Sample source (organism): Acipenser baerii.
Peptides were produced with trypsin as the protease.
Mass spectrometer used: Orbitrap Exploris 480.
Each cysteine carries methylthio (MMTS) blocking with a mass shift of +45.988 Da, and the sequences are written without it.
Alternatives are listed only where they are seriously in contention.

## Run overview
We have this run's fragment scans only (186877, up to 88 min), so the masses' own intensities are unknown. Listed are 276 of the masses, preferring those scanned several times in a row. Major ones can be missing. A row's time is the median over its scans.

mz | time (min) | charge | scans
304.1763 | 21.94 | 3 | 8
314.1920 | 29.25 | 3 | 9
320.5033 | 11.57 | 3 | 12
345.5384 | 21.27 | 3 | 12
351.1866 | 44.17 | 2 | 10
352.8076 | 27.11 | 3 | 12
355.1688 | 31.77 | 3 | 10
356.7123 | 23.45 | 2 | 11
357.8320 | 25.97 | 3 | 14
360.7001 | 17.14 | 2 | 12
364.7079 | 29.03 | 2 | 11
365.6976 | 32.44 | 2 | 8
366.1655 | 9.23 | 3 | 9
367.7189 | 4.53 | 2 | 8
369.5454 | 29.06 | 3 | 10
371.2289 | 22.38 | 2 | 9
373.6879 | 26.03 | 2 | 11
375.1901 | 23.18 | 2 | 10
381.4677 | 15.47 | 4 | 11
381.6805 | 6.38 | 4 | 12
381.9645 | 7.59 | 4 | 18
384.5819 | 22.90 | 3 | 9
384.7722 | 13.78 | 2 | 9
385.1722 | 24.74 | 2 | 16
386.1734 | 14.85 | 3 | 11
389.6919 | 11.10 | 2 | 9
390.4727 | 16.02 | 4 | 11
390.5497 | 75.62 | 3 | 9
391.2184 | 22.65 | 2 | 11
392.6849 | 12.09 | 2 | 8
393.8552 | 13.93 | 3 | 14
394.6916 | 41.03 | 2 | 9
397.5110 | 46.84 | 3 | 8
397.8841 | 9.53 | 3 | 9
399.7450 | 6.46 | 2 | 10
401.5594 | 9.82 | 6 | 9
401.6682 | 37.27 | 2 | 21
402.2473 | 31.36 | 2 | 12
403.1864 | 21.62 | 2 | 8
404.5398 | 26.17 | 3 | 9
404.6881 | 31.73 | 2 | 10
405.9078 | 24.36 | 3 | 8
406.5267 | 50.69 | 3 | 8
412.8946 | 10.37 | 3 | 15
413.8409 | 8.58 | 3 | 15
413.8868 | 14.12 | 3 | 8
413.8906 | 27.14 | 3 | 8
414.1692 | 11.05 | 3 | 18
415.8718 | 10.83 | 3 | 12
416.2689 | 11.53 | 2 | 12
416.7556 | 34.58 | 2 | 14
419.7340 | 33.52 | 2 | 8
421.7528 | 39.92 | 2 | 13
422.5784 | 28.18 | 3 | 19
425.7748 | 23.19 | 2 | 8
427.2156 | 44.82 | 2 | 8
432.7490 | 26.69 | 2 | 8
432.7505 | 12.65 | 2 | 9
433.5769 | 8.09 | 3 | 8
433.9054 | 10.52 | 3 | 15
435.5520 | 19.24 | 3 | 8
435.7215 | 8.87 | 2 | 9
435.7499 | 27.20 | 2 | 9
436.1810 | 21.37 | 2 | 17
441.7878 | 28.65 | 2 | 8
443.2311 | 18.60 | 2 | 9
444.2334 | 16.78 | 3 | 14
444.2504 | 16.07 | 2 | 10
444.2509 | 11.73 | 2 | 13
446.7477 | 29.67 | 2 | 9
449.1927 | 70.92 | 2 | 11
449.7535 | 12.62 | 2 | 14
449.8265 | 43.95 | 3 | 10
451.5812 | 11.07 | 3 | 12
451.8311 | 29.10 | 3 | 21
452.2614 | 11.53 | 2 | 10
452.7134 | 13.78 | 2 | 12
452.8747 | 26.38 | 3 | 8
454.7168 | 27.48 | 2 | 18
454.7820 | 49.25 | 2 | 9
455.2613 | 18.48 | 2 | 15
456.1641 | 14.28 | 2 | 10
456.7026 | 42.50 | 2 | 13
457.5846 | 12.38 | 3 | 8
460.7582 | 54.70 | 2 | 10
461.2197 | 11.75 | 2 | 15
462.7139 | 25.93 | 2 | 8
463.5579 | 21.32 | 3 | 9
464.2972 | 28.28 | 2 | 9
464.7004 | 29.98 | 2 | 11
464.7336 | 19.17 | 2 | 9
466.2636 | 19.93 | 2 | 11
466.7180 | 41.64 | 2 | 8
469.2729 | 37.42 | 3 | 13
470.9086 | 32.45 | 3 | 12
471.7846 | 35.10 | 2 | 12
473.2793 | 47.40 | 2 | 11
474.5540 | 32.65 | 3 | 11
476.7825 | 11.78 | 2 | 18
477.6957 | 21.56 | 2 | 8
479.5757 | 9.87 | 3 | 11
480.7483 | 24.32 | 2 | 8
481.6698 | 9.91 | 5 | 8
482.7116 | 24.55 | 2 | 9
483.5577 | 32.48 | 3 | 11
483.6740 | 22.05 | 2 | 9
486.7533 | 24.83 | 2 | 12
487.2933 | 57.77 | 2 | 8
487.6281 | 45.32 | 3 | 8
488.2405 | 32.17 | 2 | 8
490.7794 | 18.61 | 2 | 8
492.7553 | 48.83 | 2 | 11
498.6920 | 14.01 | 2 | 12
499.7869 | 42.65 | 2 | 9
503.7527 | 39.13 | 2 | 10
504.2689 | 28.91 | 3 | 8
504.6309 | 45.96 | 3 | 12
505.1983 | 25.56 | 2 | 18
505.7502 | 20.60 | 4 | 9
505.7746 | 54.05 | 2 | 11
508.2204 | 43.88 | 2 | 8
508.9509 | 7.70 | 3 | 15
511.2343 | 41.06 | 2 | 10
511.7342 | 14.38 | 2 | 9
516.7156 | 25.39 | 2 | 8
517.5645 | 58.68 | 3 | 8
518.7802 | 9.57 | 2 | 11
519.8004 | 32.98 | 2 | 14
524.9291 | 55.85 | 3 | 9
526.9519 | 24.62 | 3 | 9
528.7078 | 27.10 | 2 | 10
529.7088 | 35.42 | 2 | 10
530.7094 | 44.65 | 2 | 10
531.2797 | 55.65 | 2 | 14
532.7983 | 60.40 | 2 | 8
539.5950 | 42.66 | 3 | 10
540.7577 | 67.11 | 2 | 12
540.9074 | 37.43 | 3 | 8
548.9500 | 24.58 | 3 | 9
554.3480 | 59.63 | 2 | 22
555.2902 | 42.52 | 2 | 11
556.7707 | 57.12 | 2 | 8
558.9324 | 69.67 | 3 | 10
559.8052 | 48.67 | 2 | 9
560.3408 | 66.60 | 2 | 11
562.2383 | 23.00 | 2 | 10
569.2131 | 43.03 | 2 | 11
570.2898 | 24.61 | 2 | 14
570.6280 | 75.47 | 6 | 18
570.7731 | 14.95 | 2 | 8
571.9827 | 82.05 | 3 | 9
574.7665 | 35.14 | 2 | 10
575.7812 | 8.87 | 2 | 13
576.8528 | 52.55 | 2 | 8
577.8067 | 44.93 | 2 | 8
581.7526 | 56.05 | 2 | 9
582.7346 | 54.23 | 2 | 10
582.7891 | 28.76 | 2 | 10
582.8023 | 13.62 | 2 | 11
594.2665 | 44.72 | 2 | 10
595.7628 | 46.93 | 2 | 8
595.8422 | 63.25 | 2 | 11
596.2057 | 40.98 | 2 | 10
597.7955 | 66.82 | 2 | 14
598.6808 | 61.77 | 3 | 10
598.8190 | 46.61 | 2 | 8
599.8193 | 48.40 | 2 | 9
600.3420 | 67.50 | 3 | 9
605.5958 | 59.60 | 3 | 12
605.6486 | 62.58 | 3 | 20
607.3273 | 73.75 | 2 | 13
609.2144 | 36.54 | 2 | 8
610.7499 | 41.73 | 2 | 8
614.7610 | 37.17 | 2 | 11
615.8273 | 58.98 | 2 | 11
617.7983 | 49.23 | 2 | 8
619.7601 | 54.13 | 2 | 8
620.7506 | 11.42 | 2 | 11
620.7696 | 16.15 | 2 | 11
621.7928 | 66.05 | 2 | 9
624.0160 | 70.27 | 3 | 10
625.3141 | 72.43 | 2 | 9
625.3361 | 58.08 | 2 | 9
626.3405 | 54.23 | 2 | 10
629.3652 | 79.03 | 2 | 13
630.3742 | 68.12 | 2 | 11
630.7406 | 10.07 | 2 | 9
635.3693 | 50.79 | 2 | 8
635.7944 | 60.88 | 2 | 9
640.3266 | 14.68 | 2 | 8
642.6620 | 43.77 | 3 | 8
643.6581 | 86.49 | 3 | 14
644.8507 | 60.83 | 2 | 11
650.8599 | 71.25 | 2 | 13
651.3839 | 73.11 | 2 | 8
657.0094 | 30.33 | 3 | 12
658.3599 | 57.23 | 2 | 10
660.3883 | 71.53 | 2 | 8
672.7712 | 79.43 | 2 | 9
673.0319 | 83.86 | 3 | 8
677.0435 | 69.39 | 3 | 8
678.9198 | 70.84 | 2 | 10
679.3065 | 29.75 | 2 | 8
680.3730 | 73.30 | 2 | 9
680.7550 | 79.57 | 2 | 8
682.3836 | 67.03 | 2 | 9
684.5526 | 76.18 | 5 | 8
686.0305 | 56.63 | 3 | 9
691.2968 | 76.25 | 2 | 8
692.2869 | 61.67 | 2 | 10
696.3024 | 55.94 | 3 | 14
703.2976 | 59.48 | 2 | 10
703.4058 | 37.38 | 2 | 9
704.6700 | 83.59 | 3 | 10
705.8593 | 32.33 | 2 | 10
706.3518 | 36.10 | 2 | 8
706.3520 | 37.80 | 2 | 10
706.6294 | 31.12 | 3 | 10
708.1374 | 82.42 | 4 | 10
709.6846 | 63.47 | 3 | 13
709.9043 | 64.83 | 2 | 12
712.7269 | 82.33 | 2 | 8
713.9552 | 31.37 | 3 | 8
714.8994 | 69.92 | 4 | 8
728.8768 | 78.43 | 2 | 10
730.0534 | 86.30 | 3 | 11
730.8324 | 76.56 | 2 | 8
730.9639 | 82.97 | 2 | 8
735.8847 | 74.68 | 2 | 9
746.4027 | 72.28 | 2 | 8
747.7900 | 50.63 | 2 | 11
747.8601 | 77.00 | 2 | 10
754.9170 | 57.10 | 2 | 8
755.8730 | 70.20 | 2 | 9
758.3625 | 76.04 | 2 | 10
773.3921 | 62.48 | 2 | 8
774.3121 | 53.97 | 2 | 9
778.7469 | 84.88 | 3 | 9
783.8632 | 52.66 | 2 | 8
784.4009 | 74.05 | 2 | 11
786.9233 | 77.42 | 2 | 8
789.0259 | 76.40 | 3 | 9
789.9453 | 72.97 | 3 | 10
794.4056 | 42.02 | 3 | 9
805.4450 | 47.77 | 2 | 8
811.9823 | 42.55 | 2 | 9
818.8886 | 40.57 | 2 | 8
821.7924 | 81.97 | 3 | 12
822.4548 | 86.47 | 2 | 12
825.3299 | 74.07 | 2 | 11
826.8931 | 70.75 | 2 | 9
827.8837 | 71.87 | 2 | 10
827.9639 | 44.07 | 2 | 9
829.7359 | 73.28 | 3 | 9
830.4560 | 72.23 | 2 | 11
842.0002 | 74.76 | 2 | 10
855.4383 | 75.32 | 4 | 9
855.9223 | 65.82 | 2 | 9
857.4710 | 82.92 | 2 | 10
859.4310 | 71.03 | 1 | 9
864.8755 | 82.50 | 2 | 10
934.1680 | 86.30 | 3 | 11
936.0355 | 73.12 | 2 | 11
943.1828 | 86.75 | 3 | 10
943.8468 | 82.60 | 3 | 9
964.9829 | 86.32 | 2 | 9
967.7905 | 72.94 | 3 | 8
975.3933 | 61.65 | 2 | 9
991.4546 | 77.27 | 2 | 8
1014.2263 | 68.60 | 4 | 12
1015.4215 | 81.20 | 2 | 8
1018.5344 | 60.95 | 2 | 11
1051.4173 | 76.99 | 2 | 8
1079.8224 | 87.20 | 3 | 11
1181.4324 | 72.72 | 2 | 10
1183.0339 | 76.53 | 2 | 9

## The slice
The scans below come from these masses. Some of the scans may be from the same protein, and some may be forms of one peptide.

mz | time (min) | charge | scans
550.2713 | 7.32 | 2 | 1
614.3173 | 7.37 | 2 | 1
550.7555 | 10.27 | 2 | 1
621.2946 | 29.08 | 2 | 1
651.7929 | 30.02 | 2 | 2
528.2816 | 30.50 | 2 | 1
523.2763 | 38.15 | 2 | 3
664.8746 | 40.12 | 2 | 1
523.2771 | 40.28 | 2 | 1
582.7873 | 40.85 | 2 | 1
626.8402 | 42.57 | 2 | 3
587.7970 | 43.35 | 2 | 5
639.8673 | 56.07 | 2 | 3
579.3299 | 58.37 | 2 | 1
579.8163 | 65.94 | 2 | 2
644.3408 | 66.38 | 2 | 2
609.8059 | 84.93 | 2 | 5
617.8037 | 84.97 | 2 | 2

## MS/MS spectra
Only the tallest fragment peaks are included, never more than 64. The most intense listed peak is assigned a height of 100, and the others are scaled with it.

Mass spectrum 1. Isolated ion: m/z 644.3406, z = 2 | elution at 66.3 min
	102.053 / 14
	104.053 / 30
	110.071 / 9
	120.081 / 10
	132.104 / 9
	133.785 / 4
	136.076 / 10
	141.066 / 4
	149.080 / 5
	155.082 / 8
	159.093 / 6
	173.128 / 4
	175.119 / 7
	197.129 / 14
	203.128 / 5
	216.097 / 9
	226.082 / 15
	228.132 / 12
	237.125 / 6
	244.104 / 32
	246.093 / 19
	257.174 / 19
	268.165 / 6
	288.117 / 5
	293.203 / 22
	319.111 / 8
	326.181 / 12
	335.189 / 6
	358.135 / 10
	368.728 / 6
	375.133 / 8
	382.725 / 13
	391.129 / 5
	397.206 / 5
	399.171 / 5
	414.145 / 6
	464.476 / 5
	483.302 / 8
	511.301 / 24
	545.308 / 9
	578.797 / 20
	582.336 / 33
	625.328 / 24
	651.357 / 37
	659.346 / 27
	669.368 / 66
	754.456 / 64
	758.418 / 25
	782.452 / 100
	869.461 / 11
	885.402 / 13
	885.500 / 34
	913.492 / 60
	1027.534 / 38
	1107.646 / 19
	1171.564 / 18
Top hit: RSPGLASIMNEI
Assignment confidence: 99%
Competing matches: none
Source protein: a variant or close relative of Vitellogenin (E1AW13, Acipenser baerii)
Peak assignments:
b(8): 782.452
b(7): 669.368
a(8): 754.456
b(9): 913.492
b(10): 1027.534
b(7)-H2O: 651.357
a(9): 885.500
b(6): 582.336
M immonium: 104.053
b(5): 511.301
b(11)++: 578.797
int(MN): 246.093
b(8)-H2O++: 382.725
b(7)-H2O++: 326.181
y(1): 132.104
int(MNE): 375.133
a(5): 483.302
int(PG): 155.082
b(7)++: 335.189
int(PGL): 268.165

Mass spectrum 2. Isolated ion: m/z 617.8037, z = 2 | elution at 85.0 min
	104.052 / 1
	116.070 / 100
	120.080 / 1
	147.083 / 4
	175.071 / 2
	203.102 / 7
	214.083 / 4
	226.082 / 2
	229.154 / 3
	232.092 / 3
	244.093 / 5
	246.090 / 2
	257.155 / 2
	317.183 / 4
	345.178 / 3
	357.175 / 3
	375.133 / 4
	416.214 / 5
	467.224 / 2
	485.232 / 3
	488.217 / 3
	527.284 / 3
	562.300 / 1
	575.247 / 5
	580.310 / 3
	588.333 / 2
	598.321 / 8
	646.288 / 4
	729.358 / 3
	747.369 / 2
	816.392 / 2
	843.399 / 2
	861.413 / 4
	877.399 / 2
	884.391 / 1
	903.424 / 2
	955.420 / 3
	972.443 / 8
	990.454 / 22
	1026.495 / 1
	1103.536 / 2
Top hit: SSGLASIMNEIP[Oxidation]
Assignment confidence: 98%
Competing matches: none
Source protein: a variant or close relative of Vitellogenin (E1AW13, Acipenser baerii)
Peak assignments:
b(10): 990.454
b(10)-H2O: 972.443
b(7)-H2O: 598.321
b(5): 416.214
b(3)-H2O: 214.083
a(4): 317.183
b(9): 861.413
int(MNE): 375.133
int(IMNE): 488.217
b(6)-H2O: 485.232
b(8)-H2O: 729.358
b(3): 232.092
int(NEI): 357.175
b(4): 345.178
b(2): 175.071
b(8): 747.369
b(9)-H2O: 843.399
b(11): 1103.536
M immonium: 104.052

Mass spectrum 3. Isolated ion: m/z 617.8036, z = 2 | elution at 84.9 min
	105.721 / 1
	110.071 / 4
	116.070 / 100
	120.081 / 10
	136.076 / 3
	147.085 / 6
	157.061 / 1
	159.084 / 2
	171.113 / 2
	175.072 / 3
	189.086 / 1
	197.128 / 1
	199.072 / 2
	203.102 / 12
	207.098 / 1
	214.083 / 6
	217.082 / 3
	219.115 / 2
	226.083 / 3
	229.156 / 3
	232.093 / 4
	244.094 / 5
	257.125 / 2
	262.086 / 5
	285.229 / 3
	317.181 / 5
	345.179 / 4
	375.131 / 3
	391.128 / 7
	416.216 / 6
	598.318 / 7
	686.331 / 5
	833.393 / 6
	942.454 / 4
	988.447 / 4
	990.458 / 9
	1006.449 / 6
The same precursor as scan 2 and at about the same time. A modification may sit on another residue here, which would move the fragments between the two sites. Shared peaks include scan 2's b(2), b(3), b(4) and b(5).
Top hit: SSGLASIM[Oxidation]NEIP
Assignment confidence: 99%
Competing matches: none
Source protein: a variant or close relative of Vitellogenin (E1AW13, Acipenser baerii)
Peak assignments:
y(1): 116.070
b(7)-H2O: 598.318
int(M[Oxidation]NE): 391.128
b(10): 1006.449
b(3)-H2O: 214.083
b(5): 416.216
a(4): 317.181
int(M[Oxidation]N): 262.086
int(NE): 244.094
b(3): 232.093
b(4): 345.179
b(10)-H2O: 988.447
b(10)-CH4SO: 942.454
b(2): 175.072
int(NE-H2O): 226.083
y(2): 229.156
int(GL): 171.113
b(2)-H2O: 157.061

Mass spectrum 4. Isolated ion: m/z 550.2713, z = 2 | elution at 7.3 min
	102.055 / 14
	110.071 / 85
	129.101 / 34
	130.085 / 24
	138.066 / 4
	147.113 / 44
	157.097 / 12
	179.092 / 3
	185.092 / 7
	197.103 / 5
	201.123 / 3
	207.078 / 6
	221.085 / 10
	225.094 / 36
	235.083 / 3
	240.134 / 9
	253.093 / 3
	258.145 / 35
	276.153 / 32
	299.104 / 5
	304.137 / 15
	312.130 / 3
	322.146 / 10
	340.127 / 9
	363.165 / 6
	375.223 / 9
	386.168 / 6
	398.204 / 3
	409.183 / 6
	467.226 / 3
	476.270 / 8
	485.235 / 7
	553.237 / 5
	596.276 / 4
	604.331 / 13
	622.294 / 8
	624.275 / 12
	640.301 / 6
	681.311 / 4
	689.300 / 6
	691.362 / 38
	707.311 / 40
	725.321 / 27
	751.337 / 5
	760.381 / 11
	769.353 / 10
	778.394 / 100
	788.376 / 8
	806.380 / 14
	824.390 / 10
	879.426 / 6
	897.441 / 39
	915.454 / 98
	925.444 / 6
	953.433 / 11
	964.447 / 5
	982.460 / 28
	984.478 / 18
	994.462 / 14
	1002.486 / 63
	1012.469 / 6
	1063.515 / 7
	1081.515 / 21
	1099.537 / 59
Top hit: PSHSSGATVEK
Assignment confidence: 99%
Competing matches: none
Source protein: a variant or close relative of Vitellogenin (E1AW13, Acipenser baerii)
Peak assignments:
y(8): 778.394
y(9): 915.454
H immonium: 110.071
y(10): 1002.486
parent: 1099.537
y(1): 147.113
b(8)-H2O: 707.311
y(9)-H2O: 897.441
y(7): 691.362
y(2)-H2O: 258.145
y(1)-H2O: 129.101
y(2): 276.153
b(8): 725.321
y(1)-NH3: 130.085
y(10)-H2O: 984.478
b(3)-H2O: 304.137
E immonium: 102.055
b(9)-H2O: 806.380
y(6): 604.331
b(7): 624.275
a(2): 157.097
y(8)-H2O: 760.381
b(10): 953.433
b(9): 824.390
y(3): 375.223
y(4): 476.270
b(2): 185.092
a(10): 925.444
b(4): 409.183
b(8)++: 363.165
b(6): 553.237
a(7): 596.276
int(SHS): 312.130
int(TV): 201.123

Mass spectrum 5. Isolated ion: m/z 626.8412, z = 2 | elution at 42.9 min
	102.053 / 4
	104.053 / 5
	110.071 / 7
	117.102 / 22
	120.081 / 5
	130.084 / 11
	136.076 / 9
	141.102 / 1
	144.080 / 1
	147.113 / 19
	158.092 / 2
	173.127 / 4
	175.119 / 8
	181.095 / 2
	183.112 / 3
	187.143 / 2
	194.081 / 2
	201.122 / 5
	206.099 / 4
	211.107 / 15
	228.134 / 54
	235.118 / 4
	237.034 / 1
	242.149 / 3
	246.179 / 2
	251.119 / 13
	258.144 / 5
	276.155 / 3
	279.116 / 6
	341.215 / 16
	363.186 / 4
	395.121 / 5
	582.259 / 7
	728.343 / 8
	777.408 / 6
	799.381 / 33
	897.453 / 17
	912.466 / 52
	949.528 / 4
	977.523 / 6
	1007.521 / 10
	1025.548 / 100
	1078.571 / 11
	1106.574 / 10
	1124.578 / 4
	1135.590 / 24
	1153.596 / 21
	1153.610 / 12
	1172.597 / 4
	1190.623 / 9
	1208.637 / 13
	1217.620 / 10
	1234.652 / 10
Top hit: VQLLATEISEK plus a sodium ion in place of a proton (+21.982 Da), site not determined
Assignment confidence: 90%
Competing matches: none
Source protein: a variant or close relative of Vitellogenin (E1AW13, Acipenser baerii)
Peak assignments:
y(9): 1025.548
b(2): 228.134
y(8): 912.466
y(7): 799.381
y(10)-H2O: 1135.590
y(1): 147.113
b(3): 341.215
b(2)-NH3: 211.107
y(10): 1153.610
y(1)-NH3: 130.084
a(10): 1078.571
b(10): 1106.574
y(6): 728.343
b(7): 777.408
b(9): 977.523
y(2)-H2O: 258.144
int(IS): 201.122
a(9): 949.528
y(3): 363.186
int(IS-CO): 173.127
int(QL): 242.149
y(2): 276.155
int(IS-H2O): 183.112

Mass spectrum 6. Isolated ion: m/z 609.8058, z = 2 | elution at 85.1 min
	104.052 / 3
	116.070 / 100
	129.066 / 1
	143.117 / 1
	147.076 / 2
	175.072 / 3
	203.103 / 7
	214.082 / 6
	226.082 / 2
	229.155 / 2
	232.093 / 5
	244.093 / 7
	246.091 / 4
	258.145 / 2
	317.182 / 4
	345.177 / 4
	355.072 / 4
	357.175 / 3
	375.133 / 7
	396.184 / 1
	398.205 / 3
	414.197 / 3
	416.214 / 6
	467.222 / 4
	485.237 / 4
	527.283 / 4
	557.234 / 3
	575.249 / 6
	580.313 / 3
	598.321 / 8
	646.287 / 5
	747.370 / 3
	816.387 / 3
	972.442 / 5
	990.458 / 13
Compared with scan 3, the neutral mass is about 16.00 Da lighter. Shared peaks include that scan's b(2), b(3), b(4), b(5), y(1) and y(2). Shifted by that mass: that scan's b(10) to 990.458.
Top hit: SSGLASIMNEIP
Assignment confidence: 99%
Competing matches: none
Source protein: a variant or close relative of Vitellogenin (E1AW13, Acipenser baerii)
Peak assignments:
y(1): 116.070
b(10): 990.458
b(7)-H2O: 598.321
int(NE): 244.093
int(MNE): 375.133
b(3)-H2O: 214.082
b(5): 416.214
b(10)-H2O: 972.442
b(3): 232.093
a(4): 317.182
b(6)-H2O: 485.237
b(4): 345.177
int(MN): 246.091
M immonium: 104.052
b(5)-H2O: 398.205
int(NEI): 357.175
b(8): 747.370
b(2): 175.072
y(2): 229.155
int(NE-H2O): 226.082
a(2): 147.076
int(SGL): 258.145

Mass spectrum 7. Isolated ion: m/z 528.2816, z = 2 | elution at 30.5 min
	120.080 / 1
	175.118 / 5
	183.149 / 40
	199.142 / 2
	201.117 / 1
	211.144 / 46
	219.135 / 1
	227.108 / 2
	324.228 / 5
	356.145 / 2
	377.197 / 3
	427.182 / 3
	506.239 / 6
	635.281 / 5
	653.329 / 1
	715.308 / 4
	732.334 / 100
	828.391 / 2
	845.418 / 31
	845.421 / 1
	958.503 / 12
Top hit: PLLPEEAMR
Assignment confidence: 99%
Competing matches: none
Source protein: a variant or close relative of Vitellogenin (E1AW13, Acipenser baerii)
Peak assignments:
y(6): 732.334
b(2): 211.144
a(2): 183.149
y(7): 845.418
y(8): 958.503
y(4): 506.239
y(5): 635.281
b(3): 324.228
y(1): 175.118
y(6)-NH3: 715.308
y(3): 377.197
int(PEEA): 427.182
y(7)-NH3: 828.391
int(PEE): 356.145

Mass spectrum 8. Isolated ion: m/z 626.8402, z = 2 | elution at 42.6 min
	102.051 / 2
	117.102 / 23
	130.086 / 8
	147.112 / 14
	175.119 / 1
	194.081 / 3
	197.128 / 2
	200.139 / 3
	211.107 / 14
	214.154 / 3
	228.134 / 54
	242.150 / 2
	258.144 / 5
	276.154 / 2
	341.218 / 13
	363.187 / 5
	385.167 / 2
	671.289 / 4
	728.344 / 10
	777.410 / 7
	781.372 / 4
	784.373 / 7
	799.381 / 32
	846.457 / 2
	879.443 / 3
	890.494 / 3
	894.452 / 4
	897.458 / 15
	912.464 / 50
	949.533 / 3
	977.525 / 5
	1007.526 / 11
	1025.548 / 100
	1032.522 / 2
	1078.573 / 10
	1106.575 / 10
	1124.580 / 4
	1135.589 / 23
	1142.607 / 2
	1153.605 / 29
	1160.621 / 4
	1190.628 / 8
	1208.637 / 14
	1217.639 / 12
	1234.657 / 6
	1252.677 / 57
Same precursor as scan 5 and at about the same time. The peaks in common include that scan's y(1), y(2), y(3), y(6), y(7), y(8), y(9) and y(10).
Top hit: VQLLATEISEK plus a sodium ion in place of a proton (+21.982 Da), site not determined
Assignment confidence: 90%
Competing matches: none
Source protein: a variant or close relative of Vitellogenin (E1AW13, Acipenser baerii)
Peak assignments:
y(9): 1025.548
parent: 1252.677
b(2): 228.134
y(8): 912.464
y(7): 799.381
y(10): 1153.605
y(10)-H2O: 1135.589
b(2)-NH3: 211.107
y(1): 147.112
b(3): 341.218
b(10): 1106.575
a(10): 1078.573
y(6): 728.344
y(1)-NH3: 130.086
b(7): 777.410
b(9): 977.525
y(3): 363.187
y(2)-H2O: 258.144
y(7)-H2O: 781.372
y(8)-H2O: 894.452
int(QL-CO): 214.154
b(8): 890.494
a(2): 200.139
a(9): 949.533
int(QL): 242.150
y(2): 276.154

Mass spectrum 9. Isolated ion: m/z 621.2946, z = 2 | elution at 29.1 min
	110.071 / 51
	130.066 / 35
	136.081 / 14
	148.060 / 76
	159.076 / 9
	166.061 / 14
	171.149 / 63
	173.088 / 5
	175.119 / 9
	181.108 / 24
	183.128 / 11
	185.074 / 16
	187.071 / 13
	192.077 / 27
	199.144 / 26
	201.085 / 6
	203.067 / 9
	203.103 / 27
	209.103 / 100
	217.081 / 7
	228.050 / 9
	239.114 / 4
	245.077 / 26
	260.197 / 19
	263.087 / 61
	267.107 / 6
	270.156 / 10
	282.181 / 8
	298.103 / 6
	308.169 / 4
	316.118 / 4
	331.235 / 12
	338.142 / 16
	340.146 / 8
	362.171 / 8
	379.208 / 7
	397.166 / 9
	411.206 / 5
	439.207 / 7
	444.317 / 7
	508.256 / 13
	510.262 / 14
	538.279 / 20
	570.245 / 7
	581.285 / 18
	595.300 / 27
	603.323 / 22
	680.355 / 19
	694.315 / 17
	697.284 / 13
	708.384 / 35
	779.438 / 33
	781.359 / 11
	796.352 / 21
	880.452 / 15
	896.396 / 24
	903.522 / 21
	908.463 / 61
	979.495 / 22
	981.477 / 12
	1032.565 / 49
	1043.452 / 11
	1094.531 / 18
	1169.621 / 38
Top hit: VVAMHGLAEADE
Assignment confidence: 99%
Competing matches: none
Source protein: a variant or close relative of Vitellogenin (E1AW13, Acipenser baerii)
Peak assignments:
y(1): 148.060
a(2): 171.149
b(9): 908.463
y(2): 263.087
H immonium: 110.071
b(7): 708.384
b(6): 595.300
b(2): 199.144
y(2)-H2O: 245.077
b(10): 979.495
b(5): 538.279
b(11): 1094.531
int(AD): 187.071
y(10): 1043.452
int(AMHG): 397.166
int(AD-CO): 159.076
int(AMH): 340.146
int(HGLA): 379.208
int(AE): 201.085
int(HGL): 308.169

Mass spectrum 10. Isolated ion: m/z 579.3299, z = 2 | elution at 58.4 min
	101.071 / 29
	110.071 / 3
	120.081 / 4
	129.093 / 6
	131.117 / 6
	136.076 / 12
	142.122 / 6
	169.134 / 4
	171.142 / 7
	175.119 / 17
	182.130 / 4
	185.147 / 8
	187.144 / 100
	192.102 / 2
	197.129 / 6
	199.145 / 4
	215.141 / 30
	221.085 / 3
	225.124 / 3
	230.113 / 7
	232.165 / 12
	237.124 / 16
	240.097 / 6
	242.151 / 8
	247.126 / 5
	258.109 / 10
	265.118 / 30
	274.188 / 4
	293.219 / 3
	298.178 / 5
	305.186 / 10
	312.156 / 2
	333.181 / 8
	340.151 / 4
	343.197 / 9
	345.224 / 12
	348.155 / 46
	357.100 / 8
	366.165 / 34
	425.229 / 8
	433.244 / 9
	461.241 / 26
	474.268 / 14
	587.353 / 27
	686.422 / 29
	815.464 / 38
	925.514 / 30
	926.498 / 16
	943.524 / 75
Top hit: TIQEVLQ[Deamidated]AVR
Assignment confidence: 99%
Competing matches: none
Source protein: a variant or close relative of Vitellogenin (E1AW13, Acipenser baerii)
Peak assignments:
a(2): 187.144
y(8): 943.524
y(7): 815.464
y(8)-H2O: 925.514
b(2): 215.141
y(6): 686.422
Q immonium: 101.071
y(5): 587.353
y(1): 175.119
y(8)-NH3: 926.498
y(4): 474.268
y(3): 345.224
int(QE): 258.109
b(3): 343.197
int(IQ): 242.151
int(QE-CO): 230.113
b(2)-H2O: 197.129
int(QE-H2O): 240.097
y(2): 274.188

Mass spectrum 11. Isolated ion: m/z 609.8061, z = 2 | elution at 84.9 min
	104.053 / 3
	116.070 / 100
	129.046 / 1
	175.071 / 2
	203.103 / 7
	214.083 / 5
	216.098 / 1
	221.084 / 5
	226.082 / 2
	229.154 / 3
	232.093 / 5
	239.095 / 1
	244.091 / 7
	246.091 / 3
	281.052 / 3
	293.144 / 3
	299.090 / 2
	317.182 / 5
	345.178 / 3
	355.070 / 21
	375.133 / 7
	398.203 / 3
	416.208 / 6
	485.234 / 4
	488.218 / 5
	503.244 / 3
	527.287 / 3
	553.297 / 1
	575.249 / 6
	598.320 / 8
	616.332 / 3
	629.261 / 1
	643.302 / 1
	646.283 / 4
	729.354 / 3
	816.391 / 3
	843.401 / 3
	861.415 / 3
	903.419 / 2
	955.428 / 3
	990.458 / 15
The same precursor as scan 6 and at about the same time. The peaks in common include scan 6's b(2), b(3), b(4), b(5), b(10), y(1) and y(2).
Top hit: SSGLASIMNEIP
Assignment confidence: 99%
Competing matches: none
Source protein: a variant or close relative of Vitellogenin (E1AW13, Acipenser baerii)
Peak assignments:
y(1): 116.070
b(10): 990.458
b(7)-H2O: 598.320
int(NE): 244.091
int(MNE): 375.133
b(5): 416.208
a(4): 317.182
b(3)-H2O: 214.083
b(3): 232.093
int(IMNE): 488.218
b(6)-H2O: 485.234
b(4): 345.178
b(7): 616.332
b(5)-H2O: 398.203
b(9)-H2O: 843.401
b(6): 503.244
b(9): 861.415
b(8)-H2O: 729.354
int(MN): 246.091
M immonium: 104.053
y(2): 229.154
b(2): 175.071
int(NE-H2O): 226.082
int(NE-CO): 216.098

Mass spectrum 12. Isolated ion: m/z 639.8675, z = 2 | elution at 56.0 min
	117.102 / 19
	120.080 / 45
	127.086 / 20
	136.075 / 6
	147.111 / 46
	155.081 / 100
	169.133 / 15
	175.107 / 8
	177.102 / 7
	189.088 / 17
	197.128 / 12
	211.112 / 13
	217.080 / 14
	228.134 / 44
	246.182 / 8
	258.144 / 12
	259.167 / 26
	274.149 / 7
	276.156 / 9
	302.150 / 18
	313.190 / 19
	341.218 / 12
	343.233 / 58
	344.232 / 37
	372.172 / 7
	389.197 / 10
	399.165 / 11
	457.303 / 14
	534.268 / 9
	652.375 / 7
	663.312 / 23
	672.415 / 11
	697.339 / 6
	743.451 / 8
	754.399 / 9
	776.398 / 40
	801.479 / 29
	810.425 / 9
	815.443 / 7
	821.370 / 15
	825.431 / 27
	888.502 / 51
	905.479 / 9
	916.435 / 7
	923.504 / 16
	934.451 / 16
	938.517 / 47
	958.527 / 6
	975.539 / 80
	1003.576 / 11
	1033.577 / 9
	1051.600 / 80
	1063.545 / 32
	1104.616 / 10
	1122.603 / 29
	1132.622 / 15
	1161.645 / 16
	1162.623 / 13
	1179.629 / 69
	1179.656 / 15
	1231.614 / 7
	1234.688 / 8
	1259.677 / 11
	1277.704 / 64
Top hit: VQLLATEIIEK with a sodium ion in place of a proton (+21.982 Da); the site is not settled
Assignment confidence: 90%
Competing matches: none
Source protein: a variant or close relative of Vitellogenin (E1AW13, Acipenser baerii)
Peak assignments:
y(9): 1051.600
y(8): 938.517
y(1): 147.111
b(2): 228.134
y(7): 825.431
y(10)-H2O: 1161.645
b(10): 1132.622
y(10): 1179.656
y(10)-NH3: 1162.623
y(2)-H2O: 258.144
b(3): 341.218
b(9): 1003.576
y(2): 276.156
y(6): 754.399

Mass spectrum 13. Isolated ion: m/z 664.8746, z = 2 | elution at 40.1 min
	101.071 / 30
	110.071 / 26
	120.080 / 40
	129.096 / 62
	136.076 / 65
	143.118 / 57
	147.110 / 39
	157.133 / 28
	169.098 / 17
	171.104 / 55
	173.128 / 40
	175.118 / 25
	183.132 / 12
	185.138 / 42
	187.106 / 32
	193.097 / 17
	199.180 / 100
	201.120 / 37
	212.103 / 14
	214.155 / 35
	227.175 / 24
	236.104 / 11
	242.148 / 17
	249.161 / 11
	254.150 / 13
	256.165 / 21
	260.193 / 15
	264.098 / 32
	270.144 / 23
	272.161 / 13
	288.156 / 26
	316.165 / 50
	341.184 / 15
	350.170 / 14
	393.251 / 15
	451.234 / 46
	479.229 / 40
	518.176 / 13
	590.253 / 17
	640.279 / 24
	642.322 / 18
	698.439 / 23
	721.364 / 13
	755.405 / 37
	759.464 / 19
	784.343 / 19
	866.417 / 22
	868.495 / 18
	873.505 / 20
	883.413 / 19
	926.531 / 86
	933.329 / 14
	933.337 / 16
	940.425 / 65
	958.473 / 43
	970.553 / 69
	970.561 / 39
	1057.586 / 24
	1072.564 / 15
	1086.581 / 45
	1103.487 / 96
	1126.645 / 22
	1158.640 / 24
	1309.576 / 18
Top hit: AVTSPNTIDAVIK
Assignment confidence: 90%
Competing matches: none
Source protein: a variant or close relative of Vitellogenin (E1AW13, Acipenser baerii)
Peak assignments:
y(9): 970.553
a(2): 143.118
y(11): 1158.640
y(10): 1057.586
y(8): 873.505
y(7): 759.464
b(4)-H2O: 341.184
y(2): 260.193
b(3)-H2O: 254.150
b(3): 272.161

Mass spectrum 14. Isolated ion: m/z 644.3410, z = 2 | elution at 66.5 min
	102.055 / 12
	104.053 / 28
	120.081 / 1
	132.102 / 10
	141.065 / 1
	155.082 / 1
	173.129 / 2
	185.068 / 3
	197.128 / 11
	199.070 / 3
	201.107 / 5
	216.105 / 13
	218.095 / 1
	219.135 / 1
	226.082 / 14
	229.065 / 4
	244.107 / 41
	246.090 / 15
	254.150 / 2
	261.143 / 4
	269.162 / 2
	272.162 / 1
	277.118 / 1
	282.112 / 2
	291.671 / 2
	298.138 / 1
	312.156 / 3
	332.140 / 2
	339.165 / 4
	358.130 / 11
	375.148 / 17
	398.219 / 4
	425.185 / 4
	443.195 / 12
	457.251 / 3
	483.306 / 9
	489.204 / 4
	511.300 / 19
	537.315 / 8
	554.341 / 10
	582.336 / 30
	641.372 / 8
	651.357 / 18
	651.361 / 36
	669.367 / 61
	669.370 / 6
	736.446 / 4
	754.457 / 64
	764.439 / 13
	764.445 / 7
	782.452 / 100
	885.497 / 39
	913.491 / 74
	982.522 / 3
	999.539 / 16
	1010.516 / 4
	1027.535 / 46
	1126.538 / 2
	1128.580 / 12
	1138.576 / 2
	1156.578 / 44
The same precursor as scan 1 and at about the same time. The peaks in common include scan 1's b(5), b(6), b(7), b(8), b(9), b(10) and y(1).
Top hit: RSPGLASIMNEI
Assignment confidence: 99%
Competing matches: none
Source protein: a variant or close relative of Vitellogenin (E1AW13, Acipenser baerii)
Peak assignments:
b(8): 782.452
b(9): 913.491
a(8): 754.457
b(7): 669.367
b(10): 1027.535
b(11): 1156.578
a(9): 885.497
b(6): 582.336
M immonium: 104.053
b(5): 511.300
b(7)-H2O: 651.357
a(10): 999.539
int(MN): 246.090
b(8)-H2O: 764.439
a(11): 1128.580
E immonium: 102.055
y(1): 132.102
a(6): 554.341
a(5): 483.306
a(7): 641.372
b(4): 398.219
y(2): 261.143
b(10)-NH3: 1010.516
y(4)-NH3: 489.204
b(9)++: 457.251
b(11)-H2O: 1138.576
b(6)++: 291.671
int(LAS-H2O): 254.150
int(PG): 155.082
int(MN-CO): 218.095
int(LAS): 272.162

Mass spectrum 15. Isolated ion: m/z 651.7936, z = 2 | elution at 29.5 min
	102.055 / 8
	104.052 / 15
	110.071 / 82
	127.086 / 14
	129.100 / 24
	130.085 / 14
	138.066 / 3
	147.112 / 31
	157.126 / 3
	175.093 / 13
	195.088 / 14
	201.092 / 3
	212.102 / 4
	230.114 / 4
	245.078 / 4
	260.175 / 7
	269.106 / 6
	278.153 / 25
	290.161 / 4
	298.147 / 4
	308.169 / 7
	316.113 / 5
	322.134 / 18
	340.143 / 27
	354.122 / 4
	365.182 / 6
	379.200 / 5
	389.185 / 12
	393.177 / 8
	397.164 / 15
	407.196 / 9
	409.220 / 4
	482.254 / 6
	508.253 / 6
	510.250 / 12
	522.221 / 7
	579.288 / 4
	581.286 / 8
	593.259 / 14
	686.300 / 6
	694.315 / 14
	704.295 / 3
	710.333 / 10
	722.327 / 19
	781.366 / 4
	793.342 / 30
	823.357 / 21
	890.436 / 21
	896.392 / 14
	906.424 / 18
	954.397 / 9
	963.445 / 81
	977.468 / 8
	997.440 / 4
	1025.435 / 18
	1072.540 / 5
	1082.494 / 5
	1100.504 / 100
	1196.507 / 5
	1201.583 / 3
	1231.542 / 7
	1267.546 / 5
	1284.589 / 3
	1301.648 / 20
Top hit: AMHGLAEADEMK
Assignment confidence: 99%
Competing matches: none
Source protein: a variant or close relative of Vitellogenin (E1AW13, Acipenser baerii)
Peak assignments:
y(10): 1100.504
H immonium: 110.071
y(9): 963.445
y(1): 147.112
y(7): 793.342
b(3): 340.143
y(2): 278.153
b(10): 1025.435
y(8): 906.424
b(3)-H2O: 322.134
M immonium: 104.052
b(4): 397.164
y(1)-NH3: 130.085
int(HG): 195.088
y(5): 593.259
b(9): 896.392
y(3)-H2O: 389.185
b(5): 510.250
b(7): 710.333
y(3): 407.196
b(6): 581.286
E immonium: 102.055
y(4): 522.221
y(11): 1231.542
int(HGL): 308.169
int(MH): 269.106
a(5): 482.254
y(10)-H2O: 1082.494
int(EAD): 316.113
int(DE): 245.078
b(8): 781.366
a(10): 997.440
y(6)-H2O: 704.295

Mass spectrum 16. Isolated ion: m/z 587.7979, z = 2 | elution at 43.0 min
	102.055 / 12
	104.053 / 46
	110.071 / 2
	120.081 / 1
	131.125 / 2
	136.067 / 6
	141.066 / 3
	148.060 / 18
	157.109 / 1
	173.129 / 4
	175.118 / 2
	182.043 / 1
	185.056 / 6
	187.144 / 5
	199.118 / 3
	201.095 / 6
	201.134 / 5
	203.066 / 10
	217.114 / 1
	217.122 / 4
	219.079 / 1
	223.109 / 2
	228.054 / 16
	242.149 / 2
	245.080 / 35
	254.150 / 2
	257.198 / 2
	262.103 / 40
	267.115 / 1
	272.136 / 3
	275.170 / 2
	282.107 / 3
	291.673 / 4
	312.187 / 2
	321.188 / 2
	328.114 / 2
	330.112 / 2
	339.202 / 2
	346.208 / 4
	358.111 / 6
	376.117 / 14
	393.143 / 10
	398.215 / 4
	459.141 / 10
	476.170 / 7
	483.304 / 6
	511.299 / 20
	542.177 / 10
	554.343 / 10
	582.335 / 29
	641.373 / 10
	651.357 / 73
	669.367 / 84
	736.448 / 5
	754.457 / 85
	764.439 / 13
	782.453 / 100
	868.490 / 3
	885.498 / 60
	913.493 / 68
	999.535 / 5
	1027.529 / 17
Relative to scan 1, the neutral mass is about 113.09 Da lighter. Recurring here: scan 1's b(5), b(6), b(7), b(8), b(9) and b(10).
Top hit: RSPGLASIMNE
Assignment confidence: 99%
Competing matches: none
Source protein: a variant or close relative of Vitellogenin (E1AW13, Acipenser baerii)
Peak assignments:
b(8): 782.453
a(8): 754.457
b(7): 669.367
b(7)-H2O: 651.357
b(9): 913.493
a(9): 885.498
M immonium: 104.053
y(2): 262.103
b(6): 582.335
b(5): 511.299
y(1): 148.060
b(10): 1027.529
y(3)-NH3: 376.117
b(8)-H2O: 764.439
E immonium: 102.055
a(7): 641.373
y(3): 393.143
a(6): 554.343
a(5): 483.304
a(10): 999.535
b(6)++: 291.673
b(4): 398.215
int(GLA): 242.149
int(PGLA): 339.202

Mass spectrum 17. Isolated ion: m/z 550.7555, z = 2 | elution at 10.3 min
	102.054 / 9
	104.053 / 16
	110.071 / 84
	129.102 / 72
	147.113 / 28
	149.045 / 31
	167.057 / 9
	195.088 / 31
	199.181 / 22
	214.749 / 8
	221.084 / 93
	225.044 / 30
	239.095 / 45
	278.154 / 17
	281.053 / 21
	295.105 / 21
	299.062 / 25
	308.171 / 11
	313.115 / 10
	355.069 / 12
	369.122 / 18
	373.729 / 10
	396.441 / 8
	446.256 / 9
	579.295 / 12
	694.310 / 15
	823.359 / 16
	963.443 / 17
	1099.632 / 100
Relative to scan 15, this peptide measures about 202.08 Da lighter. Shared peaks include that scan's y(1), y(2) and y(9). Shifted by that mass: scan 15's b(4) to 195.088 (b(2) here), b(5) to 308.171 (b(3) here), b(8) to 579.295 (b(6) here), b(9) to 694.310 (b(7) here), b(10) to 823.359 (b(8) here).
Top hit: HGLAEADEMK
Assignment confidence: 99%
Competing matches: none
Source protein: a variant or close relative of Vitellogenin (E1AW13, Acipenser baerii)
Peak assignments:
H immonium: 110.071
y(1)-H2O: 129.102
b(2): 195.088
y(1): 147.113
y(2): 278.154
y(9): 963.443
b(8): 823.359
M immonium: 104.053
b(7): 694.310
b(6): 579.295
b(3): 308.171
E immonium: 102.054

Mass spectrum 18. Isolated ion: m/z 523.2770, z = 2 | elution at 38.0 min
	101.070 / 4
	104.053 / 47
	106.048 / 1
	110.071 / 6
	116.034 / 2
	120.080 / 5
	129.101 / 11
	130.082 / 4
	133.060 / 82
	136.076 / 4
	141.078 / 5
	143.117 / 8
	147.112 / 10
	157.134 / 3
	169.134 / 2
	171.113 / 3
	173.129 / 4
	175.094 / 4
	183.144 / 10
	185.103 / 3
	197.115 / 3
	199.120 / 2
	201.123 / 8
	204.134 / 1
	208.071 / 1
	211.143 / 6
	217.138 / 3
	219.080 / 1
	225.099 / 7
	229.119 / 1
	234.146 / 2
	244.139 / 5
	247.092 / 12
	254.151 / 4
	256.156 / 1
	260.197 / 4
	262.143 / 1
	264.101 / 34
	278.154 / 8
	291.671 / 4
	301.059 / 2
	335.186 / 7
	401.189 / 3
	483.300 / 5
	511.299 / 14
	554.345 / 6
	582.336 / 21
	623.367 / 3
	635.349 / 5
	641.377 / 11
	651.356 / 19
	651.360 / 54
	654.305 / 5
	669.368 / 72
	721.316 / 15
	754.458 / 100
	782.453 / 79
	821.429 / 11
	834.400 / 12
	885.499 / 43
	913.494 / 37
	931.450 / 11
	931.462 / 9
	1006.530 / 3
Against scan 16, the neutral mass is about 129.04 Da lighter. Recurring here: that scan's b(5), b(6), b(6)++, b(7), b(8) and b(9). Shifted by that mass: scan 16's y(2) to 133.060 (y(1) here), y(3) to 264.101 (y(2) here).
Top hit: RSPGLASIMN
Assignment confidence: 99%
Competing matches: none
Source protein: a variant or close relative of Vitellogenin (E1AW13, Acipenser baerii)
Peak assignments:
a(8): 754.458
y(1): 133.060
b(8): 782.453
b(7): 669.368
M immonium: 104.053
a(9): 885.499
b(9): 913.494
y(2): 264.101
b(6): 582.336
b(7)-H2O: 651.356
b(5): 511.299
a(7): 641.377
int(SI): 201.123
int(GL-CO): 143.117
b(7)++: 335.186
a(6): 554.345
a(5): 483.300
b(2): 244.139
b(6)++: 291.671
int(SI-CO): 173.129
int(GL): 171.113
y(1)-NH3: 116.034
b(5)++: 256.156

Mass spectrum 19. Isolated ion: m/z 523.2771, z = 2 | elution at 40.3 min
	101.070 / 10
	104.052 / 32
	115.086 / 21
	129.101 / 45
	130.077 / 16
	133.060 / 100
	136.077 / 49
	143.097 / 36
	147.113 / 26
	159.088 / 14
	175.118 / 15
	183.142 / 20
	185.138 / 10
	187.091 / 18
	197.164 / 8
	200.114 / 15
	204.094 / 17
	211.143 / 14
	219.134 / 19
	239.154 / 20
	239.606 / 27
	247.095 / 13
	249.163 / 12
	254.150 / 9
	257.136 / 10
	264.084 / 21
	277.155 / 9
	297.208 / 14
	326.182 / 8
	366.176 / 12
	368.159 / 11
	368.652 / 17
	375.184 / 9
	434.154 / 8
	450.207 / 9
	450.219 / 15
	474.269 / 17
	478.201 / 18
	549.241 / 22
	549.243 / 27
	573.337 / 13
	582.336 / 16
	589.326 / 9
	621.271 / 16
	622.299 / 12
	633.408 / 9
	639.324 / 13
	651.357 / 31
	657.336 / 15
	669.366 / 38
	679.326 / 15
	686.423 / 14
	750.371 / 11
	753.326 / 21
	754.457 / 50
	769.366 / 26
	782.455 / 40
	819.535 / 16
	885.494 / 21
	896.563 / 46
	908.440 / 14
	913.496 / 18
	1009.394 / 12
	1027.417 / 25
The same precursor as scan 18, but 2 min later. The peaks in common include scan 18's b(6), b(7), b(8), b(9) and y(1).
Top hit: RSPGLASIMN
Assignment confidence: 65%
Competing matches: none of these (35%)
Source protein: a variant or close relative of Vitellogenin (E1AW13, Acipenser baerii), if the peptide is right
Peak assignments:
y(1): 133.060
a(8): 754.457
b(8): 782.455
b(7): 669.366
M immonium: 104.052
b(7)-H2O: 651.357
a(9): 885.494
b(9): 913.496
b(6): 582.336
b(7)-H2O++: 326.182

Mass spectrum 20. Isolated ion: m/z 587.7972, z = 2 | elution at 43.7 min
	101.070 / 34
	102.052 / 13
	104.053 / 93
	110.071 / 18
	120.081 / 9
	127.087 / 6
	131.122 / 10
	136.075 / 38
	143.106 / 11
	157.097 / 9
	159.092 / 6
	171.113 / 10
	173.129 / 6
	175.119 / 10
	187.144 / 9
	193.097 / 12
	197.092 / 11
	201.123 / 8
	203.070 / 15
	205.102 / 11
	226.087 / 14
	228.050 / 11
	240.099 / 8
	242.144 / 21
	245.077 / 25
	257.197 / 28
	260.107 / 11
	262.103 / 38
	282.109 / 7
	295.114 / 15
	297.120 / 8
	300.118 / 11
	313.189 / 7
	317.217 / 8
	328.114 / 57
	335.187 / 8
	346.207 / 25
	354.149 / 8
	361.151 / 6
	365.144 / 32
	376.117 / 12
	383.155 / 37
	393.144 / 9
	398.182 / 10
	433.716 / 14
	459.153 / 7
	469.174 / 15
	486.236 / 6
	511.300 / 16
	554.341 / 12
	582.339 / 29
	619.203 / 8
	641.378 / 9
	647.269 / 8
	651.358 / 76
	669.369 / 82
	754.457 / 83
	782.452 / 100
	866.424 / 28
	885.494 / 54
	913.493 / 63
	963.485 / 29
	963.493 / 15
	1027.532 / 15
Same precursor as scan 16. The peaks in common include scan 16's b(5), b(6), b(7), b(8), b(9), b(10), y(2) and y(3).
Top hit: RSPGLASIMNE
Assignment confidence: 99%
Competing matches: none
Source protein: a variant or close relative of Vitellogenin (E1AW13, Acipenser baerii)
Peak assignments:
b(8): 782.452
M immonium: 104.053
a(8): 754.457
b(7): 669.369
b(7)-H2O: 651.358
b(9): 913.493
a(9): 885.494
y(2): 262.103
b(6): 582.339
y(2)-NH3: 245.077
b(5): 511.300
b(10): 1027.532
y(3)-NH3: 376.117
a(6): 554.341
int(GL): 171.113
y(3): 393.144
a(7): 641.378
b(7)++: 335.187
y(6)-NH3: 647.269
int(SI): 201.123
int(SI-CO): 173.129

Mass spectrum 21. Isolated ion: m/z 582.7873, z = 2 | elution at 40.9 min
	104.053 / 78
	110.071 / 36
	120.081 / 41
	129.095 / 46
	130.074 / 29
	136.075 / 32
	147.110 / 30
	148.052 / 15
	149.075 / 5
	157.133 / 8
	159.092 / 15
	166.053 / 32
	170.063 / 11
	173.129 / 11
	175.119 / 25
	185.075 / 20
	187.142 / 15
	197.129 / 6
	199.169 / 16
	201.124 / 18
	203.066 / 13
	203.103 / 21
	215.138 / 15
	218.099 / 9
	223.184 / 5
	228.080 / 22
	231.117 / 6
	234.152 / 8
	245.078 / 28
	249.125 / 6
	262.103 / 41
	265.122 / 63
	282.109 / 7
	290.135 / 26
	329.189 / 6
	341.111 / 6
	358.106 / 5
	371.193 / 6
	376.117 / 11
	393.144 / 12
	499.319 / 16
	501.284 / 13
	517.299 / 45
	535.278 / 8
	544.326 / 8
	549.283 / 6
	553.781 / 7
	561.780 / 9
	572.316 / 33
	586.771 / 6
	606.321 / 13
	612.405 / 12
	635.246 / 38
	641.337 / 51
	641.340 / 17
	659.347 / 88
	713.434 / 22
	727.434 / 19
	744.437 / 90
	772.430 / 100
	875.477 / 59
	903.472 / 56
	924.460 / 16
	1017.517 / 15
Top hit: RSSGLASIMNE
Assignment confidence: 99%
Competing matches: none
Source protein: a variant or close relative of Vitellogenin (E1AW13, Acipenser baerii)
Peak assignments:
b(8): 772.430
a(8): 744.437
b(7): 659.347
M immonium: 104.053
a(9): 875.477
b(9): 903.472
b(7)-H2O: 641.337
y(2): 262.103
b(6): 572.316
y(2)-NH3: 245.078
b(10): 1017.517
b(5): 501.284
y(3): 393.144
y(3)-NH3: 376.117

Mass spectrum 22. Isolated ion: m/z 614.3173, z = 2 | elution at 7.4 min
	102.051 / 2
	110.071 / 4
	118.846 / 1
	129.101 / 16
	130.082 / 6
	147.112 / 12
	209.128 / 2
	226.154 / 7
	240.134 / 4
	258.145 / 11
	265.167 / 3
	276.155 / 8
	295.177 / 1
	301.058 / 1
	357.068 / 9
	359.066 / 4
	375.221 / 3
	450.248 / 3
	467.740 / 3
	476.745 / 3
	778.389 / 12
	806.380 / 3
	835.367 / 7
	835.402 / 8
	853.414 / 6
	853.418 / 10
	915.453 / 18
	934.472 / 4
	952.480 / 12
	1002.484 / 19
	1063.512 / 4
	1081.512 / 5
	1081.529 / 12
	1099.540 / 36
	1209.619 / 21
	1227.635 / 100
Compared with scan 4, this peptide measures about 128.09 Da heavier. The peaks in common include scan 4's y(1), y(2), y(3), y(8), y(9) and y(10). Moved by the same mass: that scan's b(8) to 853.418 (b(9) here), b(9) to 952.480 (b(10) here), b(10) to 1081.529 (b(11) here).
Top hit: KPSHSSGATVEK
Assignment confidence: 99%
Competing matches: none
Source protein: a variant or close relative of Vitellogenin (E1AW13, Acipenser baerii)
Peak assignments:
parent: 1227.635
y(11): 1099.540
y(10): 1002.484
y(9): 915.453
y(1)-H2O: 129.101
b(11): 1081.529
b(10): 952.480
y(1): 147.112
y(8): 778.389
y(2)-H2O: 258.145
b(9): 853.418
y(2): 276.155
b(9)-H2O: 835.402
b(2): 226.154
b(10)-H2O: 934.472
H immonium: 110.071
b(11)-H2O: 1063.512
b(4): 450.248
b(10)-H2O++: 467.740
b(10)++: 476.745
y(3): 375.221
b(2)-NH3: 209.128
b(3)-H2O: 295.177

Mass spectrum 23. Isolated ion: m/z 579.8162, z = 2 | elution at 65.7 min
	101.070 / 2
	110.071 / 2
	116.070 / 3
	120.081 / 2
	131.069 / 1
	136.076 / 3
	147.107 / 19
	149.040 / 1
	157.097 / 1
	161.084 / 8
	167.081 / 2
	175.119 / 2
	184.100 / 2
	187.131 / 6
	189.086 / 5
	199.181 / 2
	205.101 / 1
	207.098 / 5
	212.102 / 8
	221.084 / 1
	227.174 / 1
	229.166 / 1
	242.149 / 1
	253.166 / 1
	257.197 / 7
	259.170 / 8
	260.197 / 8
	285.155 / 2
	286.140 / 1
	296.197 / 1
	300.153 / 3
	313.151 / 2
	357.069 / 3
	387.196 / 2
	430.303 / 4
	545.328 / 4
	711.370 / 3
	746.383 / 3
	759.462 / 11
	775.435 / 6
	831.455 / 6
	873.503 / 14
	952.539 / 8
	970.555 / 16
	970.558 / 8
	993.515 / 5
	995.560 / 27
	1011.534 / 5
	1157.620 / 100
Compared with scan 13, this peptide measures about 170.12 Da lighter. The peaks in common include that scan's y(2), y(7), y(8) and y(9).
Top hit: TSPNTIDAVIK
Assignment confidence: 90%
Competing matches: none
Source protein: a variant or close relative of Vitellogenin (E1AW13, Acipenser baerii)
Peak assignments:
y(8): 873.503
y(7): 759.462
y(9): 970.558
y(2): 260.197
y(9)-H2O: 952.539
b(2): 189.086
y(5): 545.328
y(4): 430.303
b(3): 286.140

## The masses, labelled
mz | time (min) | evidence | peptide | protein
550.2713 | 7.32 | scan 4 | PSHSSGATVEK | a variant or close relative of Vitellogenin (E1AW13)
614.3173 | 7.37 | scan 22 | KPSHSSGATVEK | a variant or close relative of Vitellogenin (E1AW13)
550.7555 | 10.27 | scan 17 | HGLAEADEMK | a variant or close relative of Vitellogenin (E1AW13)
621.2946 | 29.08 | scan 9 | VVAMHGLAEADE | a variant or close relative of Vitellogenin (E1AW13)
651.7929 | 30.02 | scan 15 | AMHGLAEADEMK | a variant or close relative of Vitellogenin (E1AW13)
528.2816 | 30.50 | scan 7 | PLLPEEAMR | a variant or close relative of Vitellogenin (E1AW13)
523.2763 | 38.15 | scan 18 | RSPGLASIMN | a variant or close relative of Vitellogenin (E1AW13)
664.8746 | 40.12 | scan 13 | AVTSPNTIDAVIK | a variant or close relative of Vitellogenin (E1AW13)
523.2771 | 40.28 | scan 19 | RSPGLASIMN (uncertain) | a variant or close relative of Vitellogenin (E1AW13), if the peptide is right
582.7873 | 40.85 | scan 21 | RSSGLASIMNE | a variant or close relative of Vitellogenin (E1AW13)
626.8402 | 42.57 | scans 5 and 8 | VQLLATEISEK plus a sodium ion in place of a proton (+21.982 Da), site not determined | a variant or close relative of Vitellogenin (E1AW13)
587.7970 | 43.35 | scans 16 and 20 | RSPGLASIMNE | a variant or close relative of Vitellogenin (E1AW13)
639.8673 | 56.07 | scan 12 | VQLLATEIIEK, carrying a sodium ion in place of a proton (+21.982 Da) at an undetermined site | a variant or close relative of Vitellogenin (E1AW13)
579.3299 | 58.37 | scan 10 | TIQEVLQ[Deamidated]AVR | a variant or close relative of Vitellogenin (E1AW13)
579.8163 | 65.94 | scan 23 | TSPNTIDAVIK | a variant or close relative of Vitellogenin (E1AW13)
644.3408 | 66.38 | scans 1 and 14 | RSPGLASIMNEI | a variant or close relative of Vitellogenin (E1AW13)
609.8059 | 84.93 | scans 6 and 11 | SSGLASIMNEIP | a variant or close relative of Vitellogenin (E1AW13)
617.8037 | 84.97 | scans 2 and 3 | SSGLASIM[Oxidation]NEIP | a variant or close relative of Vitellogenin (E1AW13)

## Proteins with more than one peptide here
- Scans 1, 2, 3, 4, 5, 6, 7, 8, 9, 10, 11, 12, 13, 14, 15, 16, 17, 18, 20, 21, 22 and 23: 16 peptides of Vitellogenin (E1AW13, Acipenser baerii) or of its close relatives. Scan 19 may belong here too.